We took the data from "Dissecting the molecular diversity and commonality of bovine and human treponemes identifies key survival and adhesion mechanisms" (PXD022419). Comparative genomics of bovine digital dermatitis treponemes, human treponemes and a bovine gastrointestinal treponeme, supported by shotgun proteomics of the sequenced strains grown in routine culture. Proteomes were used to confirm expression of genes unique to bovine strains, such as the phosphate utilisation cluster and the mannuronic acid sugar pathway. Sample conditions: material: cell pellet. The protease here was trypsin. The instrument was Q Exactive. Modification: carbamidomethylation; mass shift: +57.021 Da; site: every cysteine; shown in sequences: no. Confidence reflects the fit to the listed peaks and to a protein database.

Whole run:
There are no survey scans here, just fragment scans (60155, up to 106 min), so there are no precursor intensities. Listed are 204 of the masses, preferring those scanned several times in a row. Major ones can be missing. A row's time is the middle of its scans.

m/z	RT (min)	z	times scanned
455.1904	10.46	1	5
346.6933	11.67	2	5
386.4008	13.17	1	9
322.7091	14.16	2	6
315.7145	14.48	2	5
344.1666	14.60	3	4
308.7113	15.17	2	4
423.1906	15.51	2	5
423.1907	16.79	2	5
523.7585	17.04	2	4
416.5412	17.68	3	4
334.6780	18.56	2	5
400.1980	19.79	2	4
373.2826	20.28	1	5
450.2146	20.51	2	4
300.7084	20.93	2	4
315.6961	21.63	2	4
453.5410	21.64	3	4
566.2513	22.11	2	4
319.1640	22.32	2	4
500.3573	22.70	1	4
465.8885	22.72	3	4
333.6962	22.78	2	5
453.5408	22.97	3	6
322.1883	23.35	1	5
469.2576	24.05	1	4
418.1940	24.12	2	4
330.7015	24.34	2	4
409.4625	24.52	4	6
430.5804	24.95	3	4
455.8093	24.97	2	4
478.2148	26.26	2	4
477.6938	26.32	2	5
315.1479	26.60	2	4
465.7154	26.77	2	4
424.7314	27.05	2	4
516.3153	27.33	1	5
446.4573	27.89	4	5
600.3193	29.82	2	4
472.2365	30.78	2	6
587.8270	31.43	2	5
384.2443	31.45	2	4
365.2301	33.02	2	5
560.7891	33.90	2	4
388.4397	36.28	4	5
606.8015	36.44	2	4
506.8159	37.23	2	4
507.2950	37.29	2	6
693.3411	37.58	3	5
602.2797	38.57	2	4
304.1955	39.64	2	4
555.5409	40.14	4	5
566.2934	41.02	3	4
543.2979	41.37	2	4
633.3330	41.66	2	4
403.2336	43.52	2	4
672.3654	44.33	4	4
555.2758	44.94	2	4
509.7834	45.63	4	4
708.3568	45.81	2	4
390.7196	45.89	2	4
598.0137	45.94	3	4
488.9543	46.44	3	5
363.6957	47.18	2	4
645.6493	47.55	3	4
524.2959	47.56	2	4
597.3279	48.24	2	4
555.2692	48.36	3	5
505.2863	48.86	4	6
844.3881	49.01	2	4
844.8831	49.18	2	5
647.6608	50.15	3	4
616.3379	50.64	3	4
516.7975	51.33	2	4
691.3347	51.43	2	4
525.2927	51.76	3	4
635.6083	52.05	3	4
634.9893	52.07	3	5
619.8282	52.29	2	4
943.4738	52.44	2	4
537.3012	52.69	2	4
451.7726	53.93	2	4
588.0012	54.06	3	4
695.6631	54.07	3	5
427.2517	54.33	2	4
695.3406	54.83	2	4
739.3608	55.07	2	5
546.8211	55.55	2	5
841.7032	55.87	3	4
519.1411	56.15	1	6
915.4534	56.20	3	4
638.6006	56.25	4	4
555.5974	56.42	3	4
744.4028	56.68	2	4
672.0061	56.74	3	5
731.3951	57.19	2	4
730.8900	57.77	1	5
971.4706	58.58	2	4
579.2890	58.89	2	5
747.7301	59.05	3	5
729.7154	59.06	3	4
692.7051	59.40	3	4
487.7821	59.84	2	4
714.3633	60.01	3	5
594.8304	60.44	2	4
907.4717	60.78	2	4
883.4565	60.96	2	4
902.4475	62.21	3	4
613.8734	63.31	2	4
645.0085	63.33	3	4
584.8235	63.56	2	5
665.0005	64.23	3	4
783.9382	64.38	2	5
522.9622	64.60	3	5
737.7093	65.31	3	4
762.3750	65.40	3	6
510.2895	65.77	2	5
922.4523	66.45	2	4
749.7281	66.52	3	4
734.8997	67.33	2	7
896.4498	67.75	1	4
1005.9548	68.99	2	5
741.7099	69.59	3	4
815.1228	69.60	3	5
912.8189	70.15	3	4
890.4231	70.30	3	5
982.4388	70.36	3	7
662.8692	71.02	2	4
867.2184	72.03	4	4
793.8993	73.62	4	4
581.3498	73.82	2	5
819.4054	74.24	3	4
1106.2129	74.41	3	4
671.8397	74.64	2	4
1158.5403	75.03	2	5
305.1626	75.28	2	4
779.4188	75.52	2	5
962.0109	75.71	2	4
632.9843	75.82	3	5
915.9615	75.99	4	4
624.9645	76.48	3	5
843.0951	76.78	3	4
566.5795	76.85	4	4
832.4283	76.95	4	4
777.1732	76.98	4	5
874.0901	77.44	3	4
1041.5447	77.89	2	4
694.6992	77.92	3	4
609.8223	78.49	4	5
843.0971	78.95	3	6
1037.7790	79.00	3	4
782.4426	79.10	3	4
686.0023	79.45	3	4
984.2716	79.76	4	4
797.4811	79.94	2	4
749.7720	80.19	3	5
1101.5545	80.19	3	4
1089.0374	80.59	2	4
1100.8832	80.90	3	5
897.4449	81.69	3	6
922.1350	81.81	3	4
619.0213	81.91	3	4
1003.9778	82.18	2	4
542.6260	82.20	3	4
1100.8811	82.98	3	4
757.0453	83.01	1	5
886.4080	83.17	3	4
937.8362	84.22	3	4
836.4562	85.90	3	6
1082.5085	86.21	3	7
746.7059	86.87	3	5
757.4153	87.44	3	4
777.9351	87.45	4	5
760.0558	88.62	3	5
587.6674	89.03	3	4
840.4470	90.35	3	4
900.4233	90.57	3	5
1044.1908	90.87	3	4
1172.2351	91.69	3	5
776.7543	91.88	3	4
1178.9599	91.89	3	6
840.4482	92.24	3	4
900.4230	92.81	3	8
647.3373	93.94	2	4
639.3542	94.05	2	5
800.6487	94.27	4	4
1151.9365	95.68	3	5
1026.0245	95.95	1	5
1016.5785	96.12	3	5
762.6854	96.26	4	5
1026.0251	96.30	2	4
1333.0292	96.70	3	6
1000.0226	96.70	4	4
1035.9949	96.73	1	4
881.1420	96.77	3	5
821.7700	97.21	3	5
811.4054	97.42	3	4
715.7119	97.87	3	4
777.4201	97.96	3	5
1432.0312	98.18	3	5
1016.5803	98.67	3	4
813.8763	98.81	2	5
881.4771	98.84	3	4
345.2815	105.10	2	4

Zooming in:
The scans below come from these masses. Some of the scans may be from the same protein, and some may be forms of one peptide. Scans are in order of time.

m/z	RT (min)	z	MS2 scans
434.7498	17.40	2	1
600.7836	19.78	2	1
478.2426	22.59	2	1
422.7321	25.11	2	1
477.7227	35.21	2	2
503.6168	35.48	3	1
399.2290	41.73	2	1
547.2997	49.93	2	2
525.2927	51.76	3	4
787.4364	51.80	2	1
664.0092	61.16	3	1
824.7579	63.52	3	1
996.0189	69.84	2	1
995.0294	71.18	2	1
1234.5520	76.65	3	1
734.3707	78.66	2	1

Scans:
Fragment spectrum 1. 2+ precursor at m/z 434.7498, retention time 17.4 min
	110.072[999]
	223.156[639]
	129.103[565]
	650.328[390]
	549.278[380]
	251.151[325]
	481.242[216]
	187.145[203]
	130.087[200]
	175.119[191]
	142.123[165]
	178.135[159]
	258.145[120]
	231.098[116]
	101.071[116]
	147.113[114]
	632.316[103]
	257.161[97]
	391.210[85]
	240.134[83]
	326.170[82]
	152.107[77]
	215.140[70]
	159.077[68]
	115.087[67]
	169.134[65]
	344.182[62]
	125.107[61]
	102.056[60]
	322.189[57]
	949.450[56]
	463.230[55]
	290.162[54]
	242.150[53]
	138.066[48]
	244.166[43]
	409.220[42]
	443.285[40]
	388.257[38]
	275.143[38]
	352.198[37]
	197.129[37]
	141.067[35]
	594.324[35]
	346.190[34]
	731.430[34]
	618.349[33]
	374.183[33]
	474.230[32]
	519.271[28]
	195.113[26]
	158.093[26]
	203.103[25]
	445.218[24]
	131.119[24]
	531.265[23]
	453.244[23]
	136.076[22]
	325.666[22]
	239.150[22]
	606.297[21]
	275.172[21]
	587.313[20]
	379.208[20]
Interpreted peaks: 101.071 (Q immonium) | 102.056 (E immonium) | 110.072 (H immonium) | 129.103 (y1-H2O) | 130.087 (y1-NH3) | 147.113 (y1) | 187.145 (IT-CO internal) | 197.129 (IT-H2O internal) | 203.103 (TE-CO internal) | 215.140 (IT internal) | 223.156 (a2) | 231.098 (TE internal) | 242.150 (LQ internal) | 251.151 (b2) | 257.161 (y2-H2O) | 258.145 (y2-NH3) | 275.172 (y2) | 326.170 (ITE-H2O internal) | 344.182 (ITE internal) | 352.198 (b3) | 388.257 (y3) | 453.244 (a4) | 463.230 (b4-H2O) | 481.242 (b4) | 594.324 (b5) | 618.349 (y5) | 731.430 (y6)
Sequence: HITELQK, 99%

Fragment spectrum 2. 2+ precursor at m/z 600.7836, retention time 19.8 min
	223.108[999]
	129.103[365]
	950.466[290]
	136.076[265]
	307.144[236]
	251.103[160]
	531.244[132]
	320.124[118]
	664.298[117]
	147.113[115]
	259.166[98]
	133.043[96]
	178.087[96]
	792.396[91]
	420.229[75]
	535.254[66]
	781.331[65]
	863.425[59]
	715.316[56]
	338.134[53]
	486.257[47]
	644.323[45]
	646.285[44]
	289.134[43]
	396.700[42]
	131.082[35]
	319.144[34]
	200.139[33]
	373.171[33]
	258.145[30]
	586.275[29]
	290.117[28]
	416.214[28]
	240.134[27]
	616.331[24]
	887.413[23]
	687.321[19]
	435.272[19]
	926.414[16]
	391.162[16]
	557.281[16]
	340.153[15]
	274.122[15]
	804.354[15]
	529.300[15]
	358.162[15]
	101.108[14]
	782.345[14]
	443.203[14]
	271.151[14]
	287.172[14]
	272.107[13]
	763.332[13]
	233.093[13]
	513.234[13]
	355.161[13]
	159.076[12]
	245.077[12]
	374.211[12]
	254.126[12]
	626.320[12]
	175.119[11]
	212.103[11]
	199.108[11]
Interpreted peaks: 101.108 (K immonium) | 129.103 (y1-H2O) | 131.082 (SA-CO internal) | 133.043 (C(cam) immonium) | 136.076 (Y immonium) | 147.113 (y1) | 159.076 (SA internal) | 200.139 (AK internal) | 223.108 (a2) | 233.093 (b2-H2O) | 240.134 (KE-H2O internal) | 245.077 (ED internal) | 251.103 (b2) | 258.145 (KE internal) | 274.122 (IC internal) | 287.172 (SAK internal) | 289.134 (y2-H2O) | 290.117 (y2-NH3) | 307.144 (y2) | 320.124 (b3-H2O) | 338.134 (b3) | 340.153 (EDI-H2O internal) | 355.161 (KED-H2O internal) | 358.162 (EDI internal) | 373.171 (KED internal) | 391.162 (b4-H2O) | 396.700 (y6 2+) | 416.214 (SAKE internal) | 420.229 (y3) | 486.257 (KEDI internal) | 535.254 (y4) | 646.285 (y5-H2O) | 664.298 (y5) | 763.332 (b7-H2O) | 781.331 (b7) | 792.396 (y6) | 863.425 (y7) | 950.466 (y8)
Sequence: SYSAKEDICK, 99%

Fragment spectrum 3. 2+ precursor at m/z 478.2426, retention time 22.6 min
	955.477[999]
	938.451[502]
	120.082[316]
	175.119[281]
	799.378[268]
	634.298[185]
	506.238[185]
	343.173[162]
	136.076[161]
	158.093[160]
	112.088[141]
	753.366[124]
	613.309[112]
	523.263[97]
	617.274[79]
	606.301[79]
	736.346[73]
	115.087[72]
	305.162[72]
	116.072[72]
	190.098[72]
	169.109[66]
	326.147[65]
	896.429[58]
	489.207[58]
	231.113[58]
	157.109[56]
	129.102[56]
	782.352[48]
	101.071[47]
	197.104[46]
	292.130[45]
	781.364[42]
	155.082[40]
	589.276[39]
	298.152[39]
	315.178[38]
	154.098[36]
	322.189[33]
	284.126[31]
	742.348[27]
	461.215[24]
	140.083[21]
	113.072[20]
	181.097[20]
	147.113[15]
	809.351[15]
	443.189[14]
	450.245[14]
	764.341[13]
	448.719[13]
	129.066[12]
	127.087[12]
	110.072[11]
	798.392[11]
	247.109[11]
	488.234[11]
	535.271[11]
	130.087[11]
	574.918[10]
Interpreted peaks: 101.071 (Q immonium) | 112.088 (R-NH3 immonium) | 120.082 (F immonium) | 136.076 (Y immonium) | 157.109 (y1-H2O) | 158.093 (y1-NH3) | 175.119 (y1) | 197.104 (b2-NH3) | 292.130 (YQ internal) | 305.162 (y2-NH3) | 315.178 (a3) | 322.189 (y2) | 326.147 (b3-NH3) | 343.173 (b3) | 450.245 (y3) | 488.234 (b4-H2O) | 489.207 (b4-NH3) | 506.238 (b4) | 606.301 (a5) | 613.309 (y4) | 617.274 (b5-NH3) | 634.298 (b5) | 742.348 (y5) | 753.366 (a6) | 764.341 (b6-NH3) | 781.364 (b6) | 782.352 (y6-NH3) | 799.378 (y6) | 955.477 (precursor)
Sequence: RGEYQFR, 99%

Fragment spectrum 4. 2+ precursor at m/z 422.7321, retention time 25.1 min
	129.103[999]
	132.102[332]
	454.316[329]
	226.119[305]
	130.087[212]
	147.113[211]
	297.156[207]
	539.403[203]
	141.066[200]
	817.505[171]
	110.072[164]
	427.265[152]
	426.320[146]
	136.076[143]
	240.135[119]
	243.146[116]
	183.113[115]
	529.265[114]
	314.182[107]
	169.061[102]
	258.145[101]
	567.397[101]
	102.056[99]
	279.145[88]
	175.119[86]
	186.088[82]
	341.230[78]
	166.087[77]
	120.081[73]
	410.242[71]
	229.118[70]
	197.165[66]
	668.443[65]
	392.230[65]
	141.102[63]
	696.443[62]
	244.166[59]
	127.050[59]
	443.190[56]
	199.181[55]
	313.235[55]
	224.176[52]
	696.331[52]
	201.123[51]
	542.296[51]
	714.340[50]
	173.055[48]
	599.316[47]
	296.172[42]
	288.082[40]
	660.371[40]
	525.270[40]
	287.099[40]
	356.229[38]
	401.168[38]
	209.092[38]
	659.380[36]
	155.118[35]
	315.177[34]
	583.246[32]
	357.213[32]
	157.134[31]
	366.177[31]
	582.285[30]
Interpreted peaks: 132.102 (y1) | 169.061 (b2-NH3) | 186.088 (b2) | 229.118 (y2-NH3) | 287.099 (DGN internal) | 296.172 (b3-H2O) | 297.156 (b3-NH3) | 314.182 (b3) | 356.229 (NKI internal) | 357.213 (KID internal) | 401.168 (y4-NH3) | 410.242 (b4-NH3) | 427.265 (b4) | 525.270 (b5-NH3) | 542.296 (b5) | 582.285 (b6-NH3) | 599.316 (b6) | 659.380 (y6) | 696.331 (b7-NH3)
Sequence: ANKIDGNI, 99%
Further peaks fit a co-eluting peptide: RALLIEK, 2+, precursor 421.78. Ions: 147.113 (y1) | 341.230 (b3) | 454.316 (b4) | 567.397 (b5) | 696.443 (b6)

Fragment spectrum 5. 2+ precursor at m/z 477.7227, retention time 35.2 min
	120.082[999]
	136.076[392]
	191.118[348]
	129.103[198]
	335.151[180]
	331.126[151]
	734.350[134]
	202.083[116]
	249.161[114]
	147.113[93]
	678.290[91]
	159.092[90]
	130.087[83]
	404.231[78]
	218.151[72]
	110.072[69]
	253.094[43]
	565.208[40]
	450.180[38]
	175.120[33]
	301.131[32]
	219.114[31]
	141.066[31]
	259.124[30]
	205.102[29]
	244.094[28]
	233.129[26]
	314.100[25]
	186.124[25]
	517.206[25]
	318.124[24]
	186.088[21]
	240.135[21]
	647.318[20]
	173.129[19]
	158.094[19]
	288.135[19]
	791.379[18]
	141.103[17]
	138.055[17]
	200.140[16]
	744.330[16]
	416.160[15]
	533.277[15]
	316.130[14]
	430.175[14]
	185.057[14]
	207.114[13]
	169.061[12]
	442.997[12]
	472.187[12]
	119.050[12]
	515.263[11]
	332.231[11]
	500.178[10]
Interpreted peaks: 136.076 (Y immonium) | 158.094 (y1-NH3) | 175.120 (y1) | 249.161 (a2) | 318.124 (y2-NH3) | 335.151 (y2) | 450.180 (y3) | 565.208 (y4) | 678.290 (y5) | 791.379 (y6)
Sequence: YLIDDCR, 99%
Further peaks fit a co-eluting peptide: AFSNEWAK, 2+, precursor 476.73. Ions: 147.113 (y1) | 218.151 (y2) | 219.114 (b2) | 404.231 (y3) | 533.277 (y4) | 647.318 (y5) | 734.350 (y6)

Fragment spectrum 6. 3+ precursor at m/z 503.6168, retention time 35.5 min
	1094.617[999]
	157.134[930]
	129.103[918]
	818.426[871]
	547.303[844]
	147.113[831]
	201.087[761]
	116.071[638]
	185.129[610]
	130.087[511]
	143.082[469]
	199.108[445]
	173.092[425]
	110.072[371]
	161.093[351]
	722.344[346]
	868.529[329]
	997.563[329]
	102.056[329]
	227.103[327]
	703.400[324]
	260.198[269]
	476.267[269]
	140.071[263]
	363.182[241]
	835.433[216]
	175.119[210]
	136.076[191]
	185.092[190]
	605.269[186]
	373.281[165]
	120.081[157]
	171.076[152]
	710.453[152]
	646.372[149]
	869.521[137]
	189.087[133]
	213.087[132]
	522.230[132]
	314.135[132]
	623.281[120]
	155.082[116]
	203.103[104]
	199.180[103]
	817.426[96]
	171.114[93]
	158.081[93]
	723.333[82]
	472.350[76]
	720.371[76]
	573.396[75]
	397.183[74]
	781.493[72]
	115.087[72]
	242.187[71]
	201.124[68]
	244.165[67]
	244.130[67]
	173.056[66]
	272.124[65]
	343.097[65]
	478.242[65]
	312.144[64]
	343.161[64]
Interpreted peaks: 102.056 (E immonium) | 110.072 (H immonium) | 129.103 (y1-H2O) | 130.087 (y1-NH3) | 147.113 (y1) | 157.134 (a2) | 185.129 (b2) | 242.187 (y2-H2O) | 260.198 (y2) | 314.135 (PES internal) | 373.281 (y3) | 397.183 (SAHT internal) | 472.350 (y4) | 522.230 (PESAH internal) | 573.396 (y5) | 623.281 (PESAHT internal) | 710.453 (y6) | 781.493 (y7) | 868.529 (y8) | 997.563 (y9) | 1094.617 (y10)
Sequence: IAETPESAHTVLLK, 99%

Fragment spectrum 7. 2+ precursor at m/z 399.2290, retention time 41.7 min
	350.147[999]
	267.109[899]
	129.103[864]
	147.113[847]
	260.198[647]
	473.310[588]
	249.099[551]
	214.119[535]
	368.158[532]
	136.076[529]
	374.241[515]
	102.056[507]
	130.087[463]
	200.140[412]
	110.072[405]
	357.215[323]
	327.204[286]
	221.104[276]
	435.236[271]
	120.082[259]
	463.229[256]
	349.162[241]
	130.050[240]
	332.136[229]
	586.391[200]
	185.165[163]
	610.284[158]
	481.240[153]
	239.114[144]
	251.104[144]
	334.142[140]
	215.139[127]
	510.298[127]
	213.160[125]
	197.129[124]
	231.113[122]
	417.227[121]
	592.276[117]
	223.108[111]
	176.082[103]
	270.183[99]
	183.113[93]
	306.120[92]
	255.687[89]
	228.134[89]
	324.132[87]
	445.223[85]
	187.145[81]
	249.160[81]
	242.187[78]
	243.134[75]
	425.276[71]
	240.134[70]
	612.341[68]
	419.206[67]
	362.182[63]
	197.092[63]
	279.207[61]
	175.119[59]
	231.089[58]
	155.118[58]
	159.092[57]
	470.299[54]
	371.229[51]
Interpreted peaks: 102.056 (a1) | 110.072 (H immonium) | 129.103 (y1-H2O) | 130.087 (y1-NH3) | 147.113 (y1) | 239.114 (a2) | 242.187 (y2-H2O) | 249.099 (b2-H2O) | 260.198 (y2) | 267.109 (b2) | 306.120 (b3-H2O) | 324.132 (b3) | 419.206 (b4-H2O)
Sequence: EHGLTLK, 40%
Further peaks fit a co-eluting peptide: EHTLELVNLK, 3+, precursor 399.23. Ions: 368.158 (b3) | 374.241 (y3) | 473.310 (y4) | 481.240 (b4) | 586.391 (y5) | 610.284 (b5)

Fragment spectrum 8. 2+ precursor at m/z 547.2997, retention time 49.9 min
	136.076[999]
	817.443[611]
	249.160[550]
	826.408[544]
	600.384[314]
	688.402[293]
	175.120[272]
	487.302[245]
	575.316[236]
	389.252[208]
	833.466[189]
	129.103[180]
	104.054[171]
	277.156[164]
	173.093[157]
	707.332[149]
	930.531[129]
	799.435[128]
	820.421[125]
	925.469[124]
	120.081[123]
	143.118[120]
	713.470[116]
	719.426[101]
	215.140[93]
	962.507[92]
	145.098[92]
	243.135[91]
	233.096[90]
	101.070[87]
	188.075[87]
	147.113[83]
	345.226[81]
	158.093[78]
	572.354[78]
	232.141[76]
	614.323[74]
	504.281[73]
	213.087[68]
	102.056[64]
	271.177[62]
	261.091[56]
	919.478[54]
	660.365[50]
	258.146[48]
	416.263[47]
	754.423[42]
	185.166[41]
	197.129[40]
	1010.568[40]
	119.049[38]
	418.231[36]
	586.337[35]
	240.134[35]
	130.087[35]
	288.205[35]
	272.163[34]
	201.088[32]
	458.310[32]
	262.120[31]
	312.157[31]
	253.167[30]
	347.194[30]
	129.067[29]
Interpreted peaks: 102.056 (E immonium) | 136.076 (Y immonium) | 158.093 (y1-NH3) | 175.120 (y1) | 197.129 (TI-H2O internal) | 215.140 (TI internal) | 243.135 (LE internal) | 249.160 (a2) | 271.177 (y2-NH3) | 277.156 (b2) | 288.205 (y2) | 389.252 (y3) | 504.281 (y4) | 575.316 (y5) | 688.402 (y6) | 799.435 (y7-H2O) | 817.443 (y7) | 919.478 (b8) | 930.531 (y8)
Sequence: YLELADTIR, 99%
Further peaks fit a co-eluting peptide: MENFNLIGR, 2+, precursor 547.28. Ions: 232.141 (y2) | 261.091 (b2) | 345.226 (y3) | 458.310 (y4) | 572.354 (y5) | 719.426 (y6) | 833.466 (y7) | 962.507 (y8)

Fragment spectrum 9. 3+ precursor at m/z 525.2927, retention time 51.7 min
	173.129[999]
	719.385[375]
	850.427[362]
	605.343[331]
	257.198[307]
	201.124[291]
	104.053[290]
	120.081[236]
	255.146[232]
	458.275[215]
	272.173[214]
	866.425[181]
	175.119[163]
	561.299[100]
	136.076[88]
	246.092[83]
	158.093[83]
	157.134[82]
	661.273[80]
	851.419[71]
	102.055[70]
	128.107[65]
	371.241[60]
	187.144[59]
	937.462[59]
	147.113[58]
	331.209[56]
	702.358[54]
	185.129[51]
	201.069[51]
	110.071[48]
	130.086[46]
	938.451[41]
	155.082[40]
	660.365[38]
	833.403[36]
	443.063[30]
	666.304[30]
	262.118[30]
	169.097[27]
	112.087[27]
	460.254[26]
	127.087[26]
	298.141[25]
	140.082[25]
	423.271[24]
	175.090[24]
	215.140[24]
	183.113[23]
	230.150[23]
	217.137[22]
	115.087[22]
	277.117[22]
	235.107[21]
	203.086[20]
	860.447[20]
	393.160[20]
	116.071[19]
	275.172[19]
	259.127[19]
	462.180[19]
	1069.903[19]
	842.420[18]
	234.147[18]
Interpreted peaks: 102.055 (E immonium) | 112.087 (R-NH3 immonium) | 120.081 (F immonium) | 158.093 (y1-NH3) | 175.119 (y1) | 331.209 (y3) | 460.254 (y4) | 561.299 (y5) | 660.365 (y6) | 860.447 (y8)
Sequence: VKFELPAEVTEGVR, 90%
Further peaks fit a co-eluting peptide: SIMNFSVPR, 2+, precursor 525.78. Ions: 201.124 (b2) | 272.173 (y2) | 371.241 (y3) | 458.275 (y4) | 605.343 (y5) | 719.385 (y6) | 850.427 (y7)

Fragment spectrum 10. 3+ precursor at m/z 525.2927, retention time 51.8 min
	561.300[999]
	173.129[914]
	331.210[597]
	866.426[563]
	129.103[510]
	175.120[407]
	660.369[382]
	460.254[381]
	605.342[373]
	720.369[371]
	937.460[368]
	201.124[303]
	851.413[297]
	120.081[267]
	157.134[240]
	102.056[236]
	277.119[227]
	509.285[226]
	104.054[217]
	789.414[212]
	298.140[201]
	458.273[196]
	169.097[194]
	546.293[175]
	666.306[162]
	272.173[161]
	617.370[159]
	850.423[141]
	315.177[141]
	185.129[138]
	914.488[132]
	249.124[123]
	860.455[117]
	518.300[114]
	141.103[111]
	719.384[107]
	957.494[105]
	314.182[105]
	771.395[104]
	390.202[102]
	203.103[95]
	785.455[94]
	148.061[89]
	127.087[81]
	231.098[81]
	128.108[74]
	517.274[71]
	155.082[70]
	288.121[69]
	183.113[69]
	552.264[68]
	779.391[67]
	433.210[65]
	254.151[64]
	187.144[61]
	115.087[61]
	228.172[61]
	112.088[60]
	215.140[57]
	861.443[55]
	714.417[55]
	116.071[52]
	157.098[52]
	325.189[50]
The same precursor as scan 9 and at about the same time. Recurring here: that scan's y1, y3, y4, y5, y6 and y8.
Interpreted peaks: 102.056 (E immonium) | 112.088 (R-NH3 immonium) | 120.081 (F immonium) | 175.120 (y1) | 228.172 (b2) | 288.121 (TEG internal) | 298.140 (PAE internal) | 314.182 (y3-NH3) | 331.210 (y3) | 390.202 (FEL internal) | 460.254 (y4) | 518.300 (KFEL internal) | 561.300 (y5) | 617.370 (b5) | 660.369 (y6) | 714.417 (b6) | 771.395 (y7-H2O) | 785.455 (b7) | 789.414 (y7) | 860.455 (y8) | 914.488 (b8) | 957.494 (y9)
Sequence: VKFELPAEVTEGVR, 99%
Further peaks fit a co-eluting peptide: SIMNFSVPR, 2+, precursor 525.78. Ions: 201.124 (b2) | 272.173 (y2) | 458.273 (y4) | 605.342 (y5) | 719.384 (y6) | 850.423 (y7)

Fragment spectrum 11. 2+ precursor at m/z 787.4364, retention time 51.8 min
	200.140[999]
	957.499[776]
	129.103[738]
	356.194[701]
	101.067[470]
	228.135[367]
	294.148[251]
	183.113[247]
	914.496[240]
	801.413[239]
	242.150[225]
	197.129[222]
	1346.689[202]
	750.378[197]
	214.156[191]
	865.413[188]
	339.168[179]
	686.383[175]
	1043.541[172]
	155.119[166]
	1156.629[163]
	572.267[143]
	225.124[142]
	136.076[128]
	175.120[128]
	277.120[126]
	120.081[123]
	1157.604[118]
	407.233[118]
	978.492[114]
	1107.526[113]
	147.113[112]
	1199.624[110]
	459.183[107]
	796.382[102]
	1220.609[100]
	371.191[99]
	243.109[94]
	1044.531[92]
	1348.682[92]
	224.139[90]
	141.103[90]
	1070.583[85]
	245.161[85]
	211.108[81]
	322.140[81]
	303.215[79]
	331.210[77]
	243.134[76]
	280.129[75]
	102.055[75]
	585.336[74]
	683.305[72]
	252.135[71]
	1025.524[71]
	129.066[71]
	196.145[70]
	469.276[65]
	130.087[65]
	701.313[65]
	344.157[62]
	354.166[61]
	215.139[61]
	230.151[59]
The same neutral mass as scan 10, at another charge and at about the same time. The peaks in common include that scan's b8, y1, y3 and y9.
Interpreted peaks: 102.055 (E immonium) | 120.081 (F immonium) | 175.120 (y1) | 331.210 (y3) | 914.496 (b8) | 957.499 (y9) | 1070.583 (y10) | 1199.624 (y11) | 1346.689 (y12)
Sequence: VKFELPAEVTEGVR, 98%
Further peaks fit a co-eluting peptide: NLQLEIDTNQLM[Oxidation]K, 2+, precursor 788.41. Ions: 147.113 (y1) | 228.135 (b2) | 294.148 (y2) | 356.194 (b3) | 407.233 (y3) | 469.276 (b4) | 750.378 (y6) | 865.413 (y7) | 978.492 (y8) | 1107.526 (y9) | 1348.682 (y11)

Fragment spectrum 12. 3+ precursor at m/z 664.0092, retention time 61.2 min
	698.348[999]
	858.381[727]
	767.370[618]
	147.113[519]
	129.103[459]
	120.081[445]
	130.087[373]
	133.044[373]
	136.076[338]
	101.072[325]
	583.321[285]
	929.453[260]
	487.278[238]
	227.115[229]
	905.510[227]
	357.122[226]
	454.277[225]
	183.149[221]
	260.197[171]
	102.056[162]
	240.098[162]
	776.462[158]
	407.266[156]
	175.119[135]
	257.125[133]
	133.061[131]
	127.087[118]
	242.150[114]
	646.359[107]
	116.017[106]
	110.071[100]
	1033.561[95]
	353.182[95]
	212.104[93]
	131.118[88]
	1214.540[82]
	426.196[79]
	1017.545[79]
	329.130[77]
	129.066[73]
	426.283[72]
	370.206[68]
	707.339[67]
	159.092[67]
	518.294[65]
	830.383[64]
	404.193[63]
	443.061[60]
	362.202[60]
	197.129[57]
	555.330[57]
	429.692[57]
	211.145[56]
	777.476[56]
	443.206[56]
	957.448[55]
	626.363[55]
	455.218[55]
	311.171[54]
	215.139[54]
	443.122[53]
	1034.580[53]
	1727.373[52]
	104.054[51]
Interpreted peaks: 101.072 (Q immonium) | 102.056 (E immonium) | 120.081 (F immonium) | 129.103 (y1-H2O) | 130.087 (y1-NH3) | 133.044 (C(cam) immonium) | 147.113 (y1) | 183.149 (PI-CO internal) | 211.145 (PI internal) | 227.115 (b2-NH3) | 242.150 (IQ internal) | 257.125 (QQ internal) | 260.197 (y2) | 370.206 (IQQ internal) | 404.193 (QQF internal) | 407.266 (y3) | 426.283 (a4) | 429.692 (b7 2+) | 454.277 (b4) | 518.294 (y4-NH3) | 583.321 (b5) | 646.359 (y5-NH3) | 698.348 (b6) | 776.462 (y6) | 830.383 (a7) | 858.381 (b7) | 905.510 (y7) | 929.453 (a8) | 957.448 (b8) | 1033.561 (y8) | 1214.540 (b10)
Sequence: SRPIEDCVQEIQQFIK, 99%

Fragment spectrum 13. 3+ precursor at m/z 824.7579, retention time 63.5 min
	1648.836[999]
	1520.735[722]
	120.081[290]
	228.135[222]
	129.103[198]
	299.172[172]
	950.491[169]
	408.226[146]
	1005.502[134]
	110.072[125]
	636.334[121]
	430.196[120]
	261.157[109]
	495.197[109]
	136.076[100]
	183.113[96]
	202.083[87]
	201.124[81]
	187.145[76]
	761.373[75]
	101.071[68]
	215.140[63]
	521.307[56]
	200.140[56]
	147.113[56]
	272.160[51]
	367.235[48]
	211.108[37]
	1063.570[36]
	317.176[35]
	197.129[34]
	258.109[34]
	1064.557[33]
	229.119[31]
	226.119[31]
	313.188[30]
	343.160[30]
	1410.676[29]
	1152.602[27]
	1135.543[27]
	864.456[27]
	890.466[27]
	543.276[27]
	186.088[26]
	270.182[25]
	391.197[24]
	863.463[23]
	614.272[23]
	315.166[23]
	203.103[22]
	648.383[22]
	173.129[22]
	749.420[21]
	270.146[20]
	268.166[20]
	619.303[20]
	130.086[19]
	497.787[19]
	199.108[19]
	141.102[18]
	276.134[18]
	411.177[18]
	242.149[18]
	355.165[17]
Interpreted peaks: 101.071 (Q immonium) | 110.072 (H immonium) | 120.081 (F immonium) | 129.103 (y1-H2O) | 130.086 (y1-NH3) | 147.113 (y1) | 200.140 (a2) | 211.108 (b2-NH3) | 228.135 (b2) | 261.157 (y2) | 299.172 (b3) | 315.166 (ISN internal) | 343.160 (NID internal) | 391.197 (y3-NH3) | 408.226 (y3) | 430.196 (SNID internal) | 495.197 (HNQD internal) | 521.307 (y4) | 619.303 (y5-NH3) | 636.334 (y5) | 648.383 (b6) | 749.420 (y6) | 863.463 (y7) | 950.491 (y8) | 1005.502 (b9) | 1063.570 (y9) | 1135.543 (b10-NH3)
Sequence: LNAIVHNQDFQEISNIDIFNK, 99%

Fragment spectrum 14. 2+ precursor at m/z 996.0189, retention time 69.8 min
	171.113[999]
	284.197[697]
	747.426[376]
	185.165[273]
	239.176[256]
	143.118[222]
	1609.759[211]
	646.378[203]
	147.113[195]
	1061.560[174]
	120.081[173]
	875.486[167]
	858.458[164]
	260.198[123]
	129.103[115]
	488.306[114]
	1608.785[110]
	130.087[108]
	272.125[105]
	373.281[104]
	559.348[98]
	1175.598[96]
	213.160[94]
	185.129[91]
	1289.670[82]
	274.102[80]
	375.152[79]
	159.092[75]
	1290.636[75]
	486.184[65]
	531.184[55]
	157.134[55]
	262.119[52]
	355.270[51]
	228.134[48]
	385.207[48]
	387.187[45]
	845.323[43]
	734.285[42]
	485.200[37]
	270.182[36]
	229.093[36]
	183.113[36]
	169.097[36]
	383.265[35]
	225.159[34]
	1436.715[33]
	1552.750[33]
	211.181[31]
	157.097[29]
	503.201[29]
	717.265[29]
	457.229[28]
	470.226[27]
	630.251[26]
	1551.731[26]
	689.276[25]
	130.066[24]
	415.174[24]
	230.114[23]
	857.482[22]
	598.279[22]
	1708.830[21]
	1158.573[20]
Interpreted peaks: 120.081 (F immonium) | 129.103 (y1-H2O) | 130.087 (y1-NH3) | 143.118 (a2) | 147.113 (y1) | 157.097 (VG internal) | 157.134 (AL-CO internal) | 159.092 (W immonium) | 171.113 (b2) | 185.129 (AL internal) | 185.165 (LV-CO internal) | 213.160 (LV internal) | 229.093 (NN internal) | 230.114 (QT internal) | 260.198 (y2) | 262.119 (FN internal) | 270.182 (LVG internal) | 272.125 (VGD internal) | 274.102 (SAD internal) | 284.197 (b3) | 355.270 (y3-H2O) | 373.281 (y3) | 375.152 (TSAD internal) | 383.265 (b4) | 385.207 (LVGD internal) | 387.187 (SADL internal) | 415.174 (NNW internal) | 488.306 (y4) | 559.348 (y5) | 646.378 (y6) | 747.426 (y7) | 857.482 (y8-H2O) | 858.458 (y8-NH3) | 875.486 (y8) | 1061.560 (y9) | 1158.573 (y10-NH3) | 1175.598 (y10) | 1289.670 (y11) | 1436.715 (y12) | 1551.731 (y13) | 1608.785 (y14)
Sequence: VALVGDFNNWQTSADLLK, 99%

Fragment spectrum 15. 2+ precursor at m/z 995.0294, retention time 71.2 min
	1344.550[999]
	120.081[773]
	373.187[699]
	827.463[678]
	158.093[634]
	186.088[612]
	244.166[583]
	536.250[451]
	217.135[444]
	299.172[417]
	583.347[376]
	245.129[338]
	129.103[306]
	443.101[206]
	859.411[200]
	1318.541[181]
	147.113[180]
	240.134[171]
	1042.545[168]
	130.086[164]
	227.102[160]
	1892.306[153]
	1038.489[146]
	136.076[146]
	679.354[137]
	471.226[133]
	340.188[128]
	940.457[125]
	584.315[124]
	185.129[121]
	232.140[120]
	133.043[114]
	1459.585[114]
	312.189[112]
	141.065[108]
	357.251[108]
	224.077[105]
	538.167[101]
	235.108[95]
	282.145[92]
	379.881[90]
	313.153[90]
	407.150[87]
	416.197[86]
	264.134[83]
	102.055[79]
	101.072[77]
Interpreted peaks: 101.072 (Q immonium) | 102.055 (E immonium) | 120.081 (F immonium) | 129.103 (y1-H2O) | 130.086 (y1-NH3) | 136.076 (Y immonium) | 147.113 (y1) | 158.093 (a2) | 185.129 (AI internal) | 186.088 (b2) | 217.135 (PF-CO internal) | 227.102 (PE internal) | 244.166 (y2) | 245.129 (PF internal) | 282.145 (b3-NH3) | 299.172 (b3) | 313.153 (SQP internal) | 340.188 (PEL internal) | 357.251 (y3) | 373.187 (PFQ internal) | 471.226 (PFPE internal) | 536.250 (PFQY internal) | 583.347 (y5) | 827.463 (y7)
Sequence: NAIPFQYISQPFPELPK, 99%

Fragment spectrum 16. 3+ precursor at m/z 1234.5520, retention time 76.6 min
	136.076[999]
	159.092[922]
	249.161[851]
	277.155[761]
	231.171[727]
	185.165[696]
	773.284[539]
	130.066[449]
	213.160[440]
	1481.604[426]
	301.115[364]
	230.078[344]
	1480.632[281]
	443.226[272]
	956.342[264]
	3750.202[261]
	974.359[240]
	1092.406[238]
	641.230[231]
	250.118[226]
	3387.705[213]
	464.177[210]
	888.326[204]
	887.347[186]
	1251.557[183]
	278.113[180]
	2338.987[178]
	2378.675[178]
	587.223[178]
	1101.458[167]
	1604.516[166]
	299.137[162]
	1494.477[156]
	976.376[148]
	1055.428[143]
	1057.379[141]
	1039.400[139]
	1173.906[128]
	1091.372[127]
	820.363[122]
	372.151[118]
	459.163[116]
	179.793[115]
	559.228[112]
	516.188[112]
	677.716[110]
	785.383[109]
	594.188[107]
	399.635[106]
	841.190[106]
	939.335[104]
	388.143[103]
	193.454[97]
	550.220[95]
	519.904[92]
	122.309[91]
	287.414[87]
Interpreted peaks: 136.076 (Y immonium) | 159.092 (W immonium) | 213.160 (y2-H2O) | 231.171 (y2) | 249.161 (a2) | 277.155 (b2) | 299.137 (PSN internal) | 301.115 (ADN internal) | 372.151 (AADN internal) | 388.143 (ADNS internal) | 459.163 (PSNC internal) | 464.177 (ADNY internal) | 516.188 (PSNCG internal) | 587.223 (PSNCGA internal) | 1251.557 (b9) | 1480.632 (b11)
Sequence: YLIDDCRWENDWAADNYVPSNCGAADNSVVIV, 60%

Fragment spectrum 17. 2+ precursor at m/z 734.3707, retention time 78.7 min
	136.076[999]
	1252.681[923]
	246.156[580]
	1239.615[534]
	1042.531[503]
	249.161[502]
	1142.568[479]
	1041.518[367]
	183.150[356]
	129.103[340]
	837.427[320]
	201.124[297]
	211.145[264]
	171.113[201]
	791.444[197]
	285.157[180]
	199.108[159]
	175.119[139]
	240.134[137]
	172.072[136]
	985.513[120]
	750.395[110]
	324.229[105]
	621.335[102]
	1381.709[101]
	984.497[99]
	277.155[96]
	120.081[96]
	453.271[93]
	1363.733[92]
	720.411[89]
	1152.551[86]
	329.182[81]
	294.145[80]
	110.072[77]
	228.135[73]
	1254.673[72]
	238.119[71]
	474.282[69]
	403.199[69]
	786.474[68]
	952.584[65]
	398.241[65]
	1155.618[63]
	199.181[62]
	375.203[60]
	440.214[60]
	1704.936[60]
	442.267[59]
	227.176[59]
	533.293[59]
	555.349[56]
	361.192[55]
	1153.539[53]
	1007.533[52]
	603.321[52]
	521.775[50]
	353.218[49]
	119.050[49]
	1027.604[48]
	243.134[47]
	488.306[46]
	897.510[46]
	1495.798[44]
Interpreted peaks: 120.081 (F immonium) | 175.119 (y1) | 201.124 (a2) | 403.199 (PTGF internal) | 474.282 (y3) | 603.321 (y4) | 750.395 (y5) | 837.427 (y6) | 984.497 (y7) | 1041.518 (y8) | 1142.568 (y9) | 1239.615 (y10)
Sequence: DLPTGFSFELWR, 99%
Further peaks fit a co-eluting peptide: YLGNLLLAEKIPIIEPIGGHAVFLDAR, 4+, precursor 733.93. Ions: 246.156 (y2) | 277.155 (b2) | 621.335 (y5) | 791.444 (y7) | 1252.681 (y12) | 1704.936 (y16)

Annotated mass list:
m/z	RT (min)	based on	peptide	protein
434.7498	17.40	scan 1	HITELQK	ClbS/DfsB family four-helix bundle protein (A0AA87NSX0)
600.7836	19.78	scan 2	SYSAKEDICK	Glycoside hydrolase (A0A0B7GQ98)
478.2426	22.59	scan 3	RGEYQFR	Glycoside hydrolase (A0A0B7GQ98)
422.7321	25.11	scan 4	ANKIDGNI	ClbS/DfsB family four-helix bundle protein (A0AA87NSX0)
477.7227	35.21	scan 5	YLIDDCR	Glycoside hydrolase (A0A0B7GQ98)
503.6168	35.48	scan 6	IAETPESAHTVLLK	RNB-like protein (A0A0B7GWI9)
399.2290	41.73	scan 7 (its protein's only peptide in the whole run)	EHGLTLK (only a guess)	phosphoserine phosphatase (A0A7W8GA06), if the peptide is right (rests on one peptide)
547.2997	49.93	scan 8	YLELADTIR	MiaB/RimO family radical SAM methylthiotransferase (A0AAE6IWA9)
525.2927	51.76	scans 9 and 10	VKFELPAEVTEGVR	Glycoside hydrolase (A0A0B7GQ98)
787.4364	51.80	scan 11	VKFELPAEVTEGVR	Glycoside hydrolase (A0A0B7GQ98)
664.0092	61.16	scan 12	SRPIEDCVQEIQQFIK	MiaB/RimO family radical SAM methylthiotransferase (A0AAE6IWA9)
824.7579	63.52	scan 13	LNAIVHNQDFQEISNIDIFNK	ClbS/DfsB family four-helix bundle protein (A0AA87NSX0)
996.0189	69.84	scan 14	VALVGDFNNWQTSADLLK	Glycoside hydrolase (A0A0B7GQ98)
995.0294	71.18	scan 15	NAIPFQYISQPFPELPK	RNB-like protein (A0A0B7GWI9)
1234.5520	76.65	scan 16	YLIDDCRWENDWAADNYVPSNCGAADNSVVIV (uncertain)	Glycoside hydrolase (A0A0B7GQ98), if the peptide is right
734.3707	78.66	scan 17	DLPTGFSFELWR	ClbS/DfsB family four-helix bundle protein (A0AA87NSX0)

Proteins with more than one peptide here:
- Scans 1, 4, 13 and 17: 4 peptides of ClbS/DfsB family four-helix bundle protein (HMPREF9195_00125, A0AA87NSX0, Treponema medium). These scans cover residues 56-76, 86-92, 117-128 and 212-219 of its 219 residues.
- Scans 2, 3, 5, 9, 10, 11 and 14: 5 peptides of Glycoside hydrolase (FUT82_05255, A0A0B7GQ98, Treponema phagedenis). These scans cover residues 6-29, 31-48 and 63-76 of its 101 residues. Scan 16 may belong here too.
- Scans 6 and 15: 2 peptides of RNB-like protein (TPHV1_60007, A0A0B7GWI9, Treponema phagedenis). These scans cover residues 191-204 and 436-452 of its 616 residues.
- Scans 8 and 12: 2 peptides of MiaB/RimO family radical SAM methylthiotransferase (FUT82_16240, A0AAE6IWA9, Treponema phagedenis). These scans cover residues 175-190 and 306-314 of its 486 residues.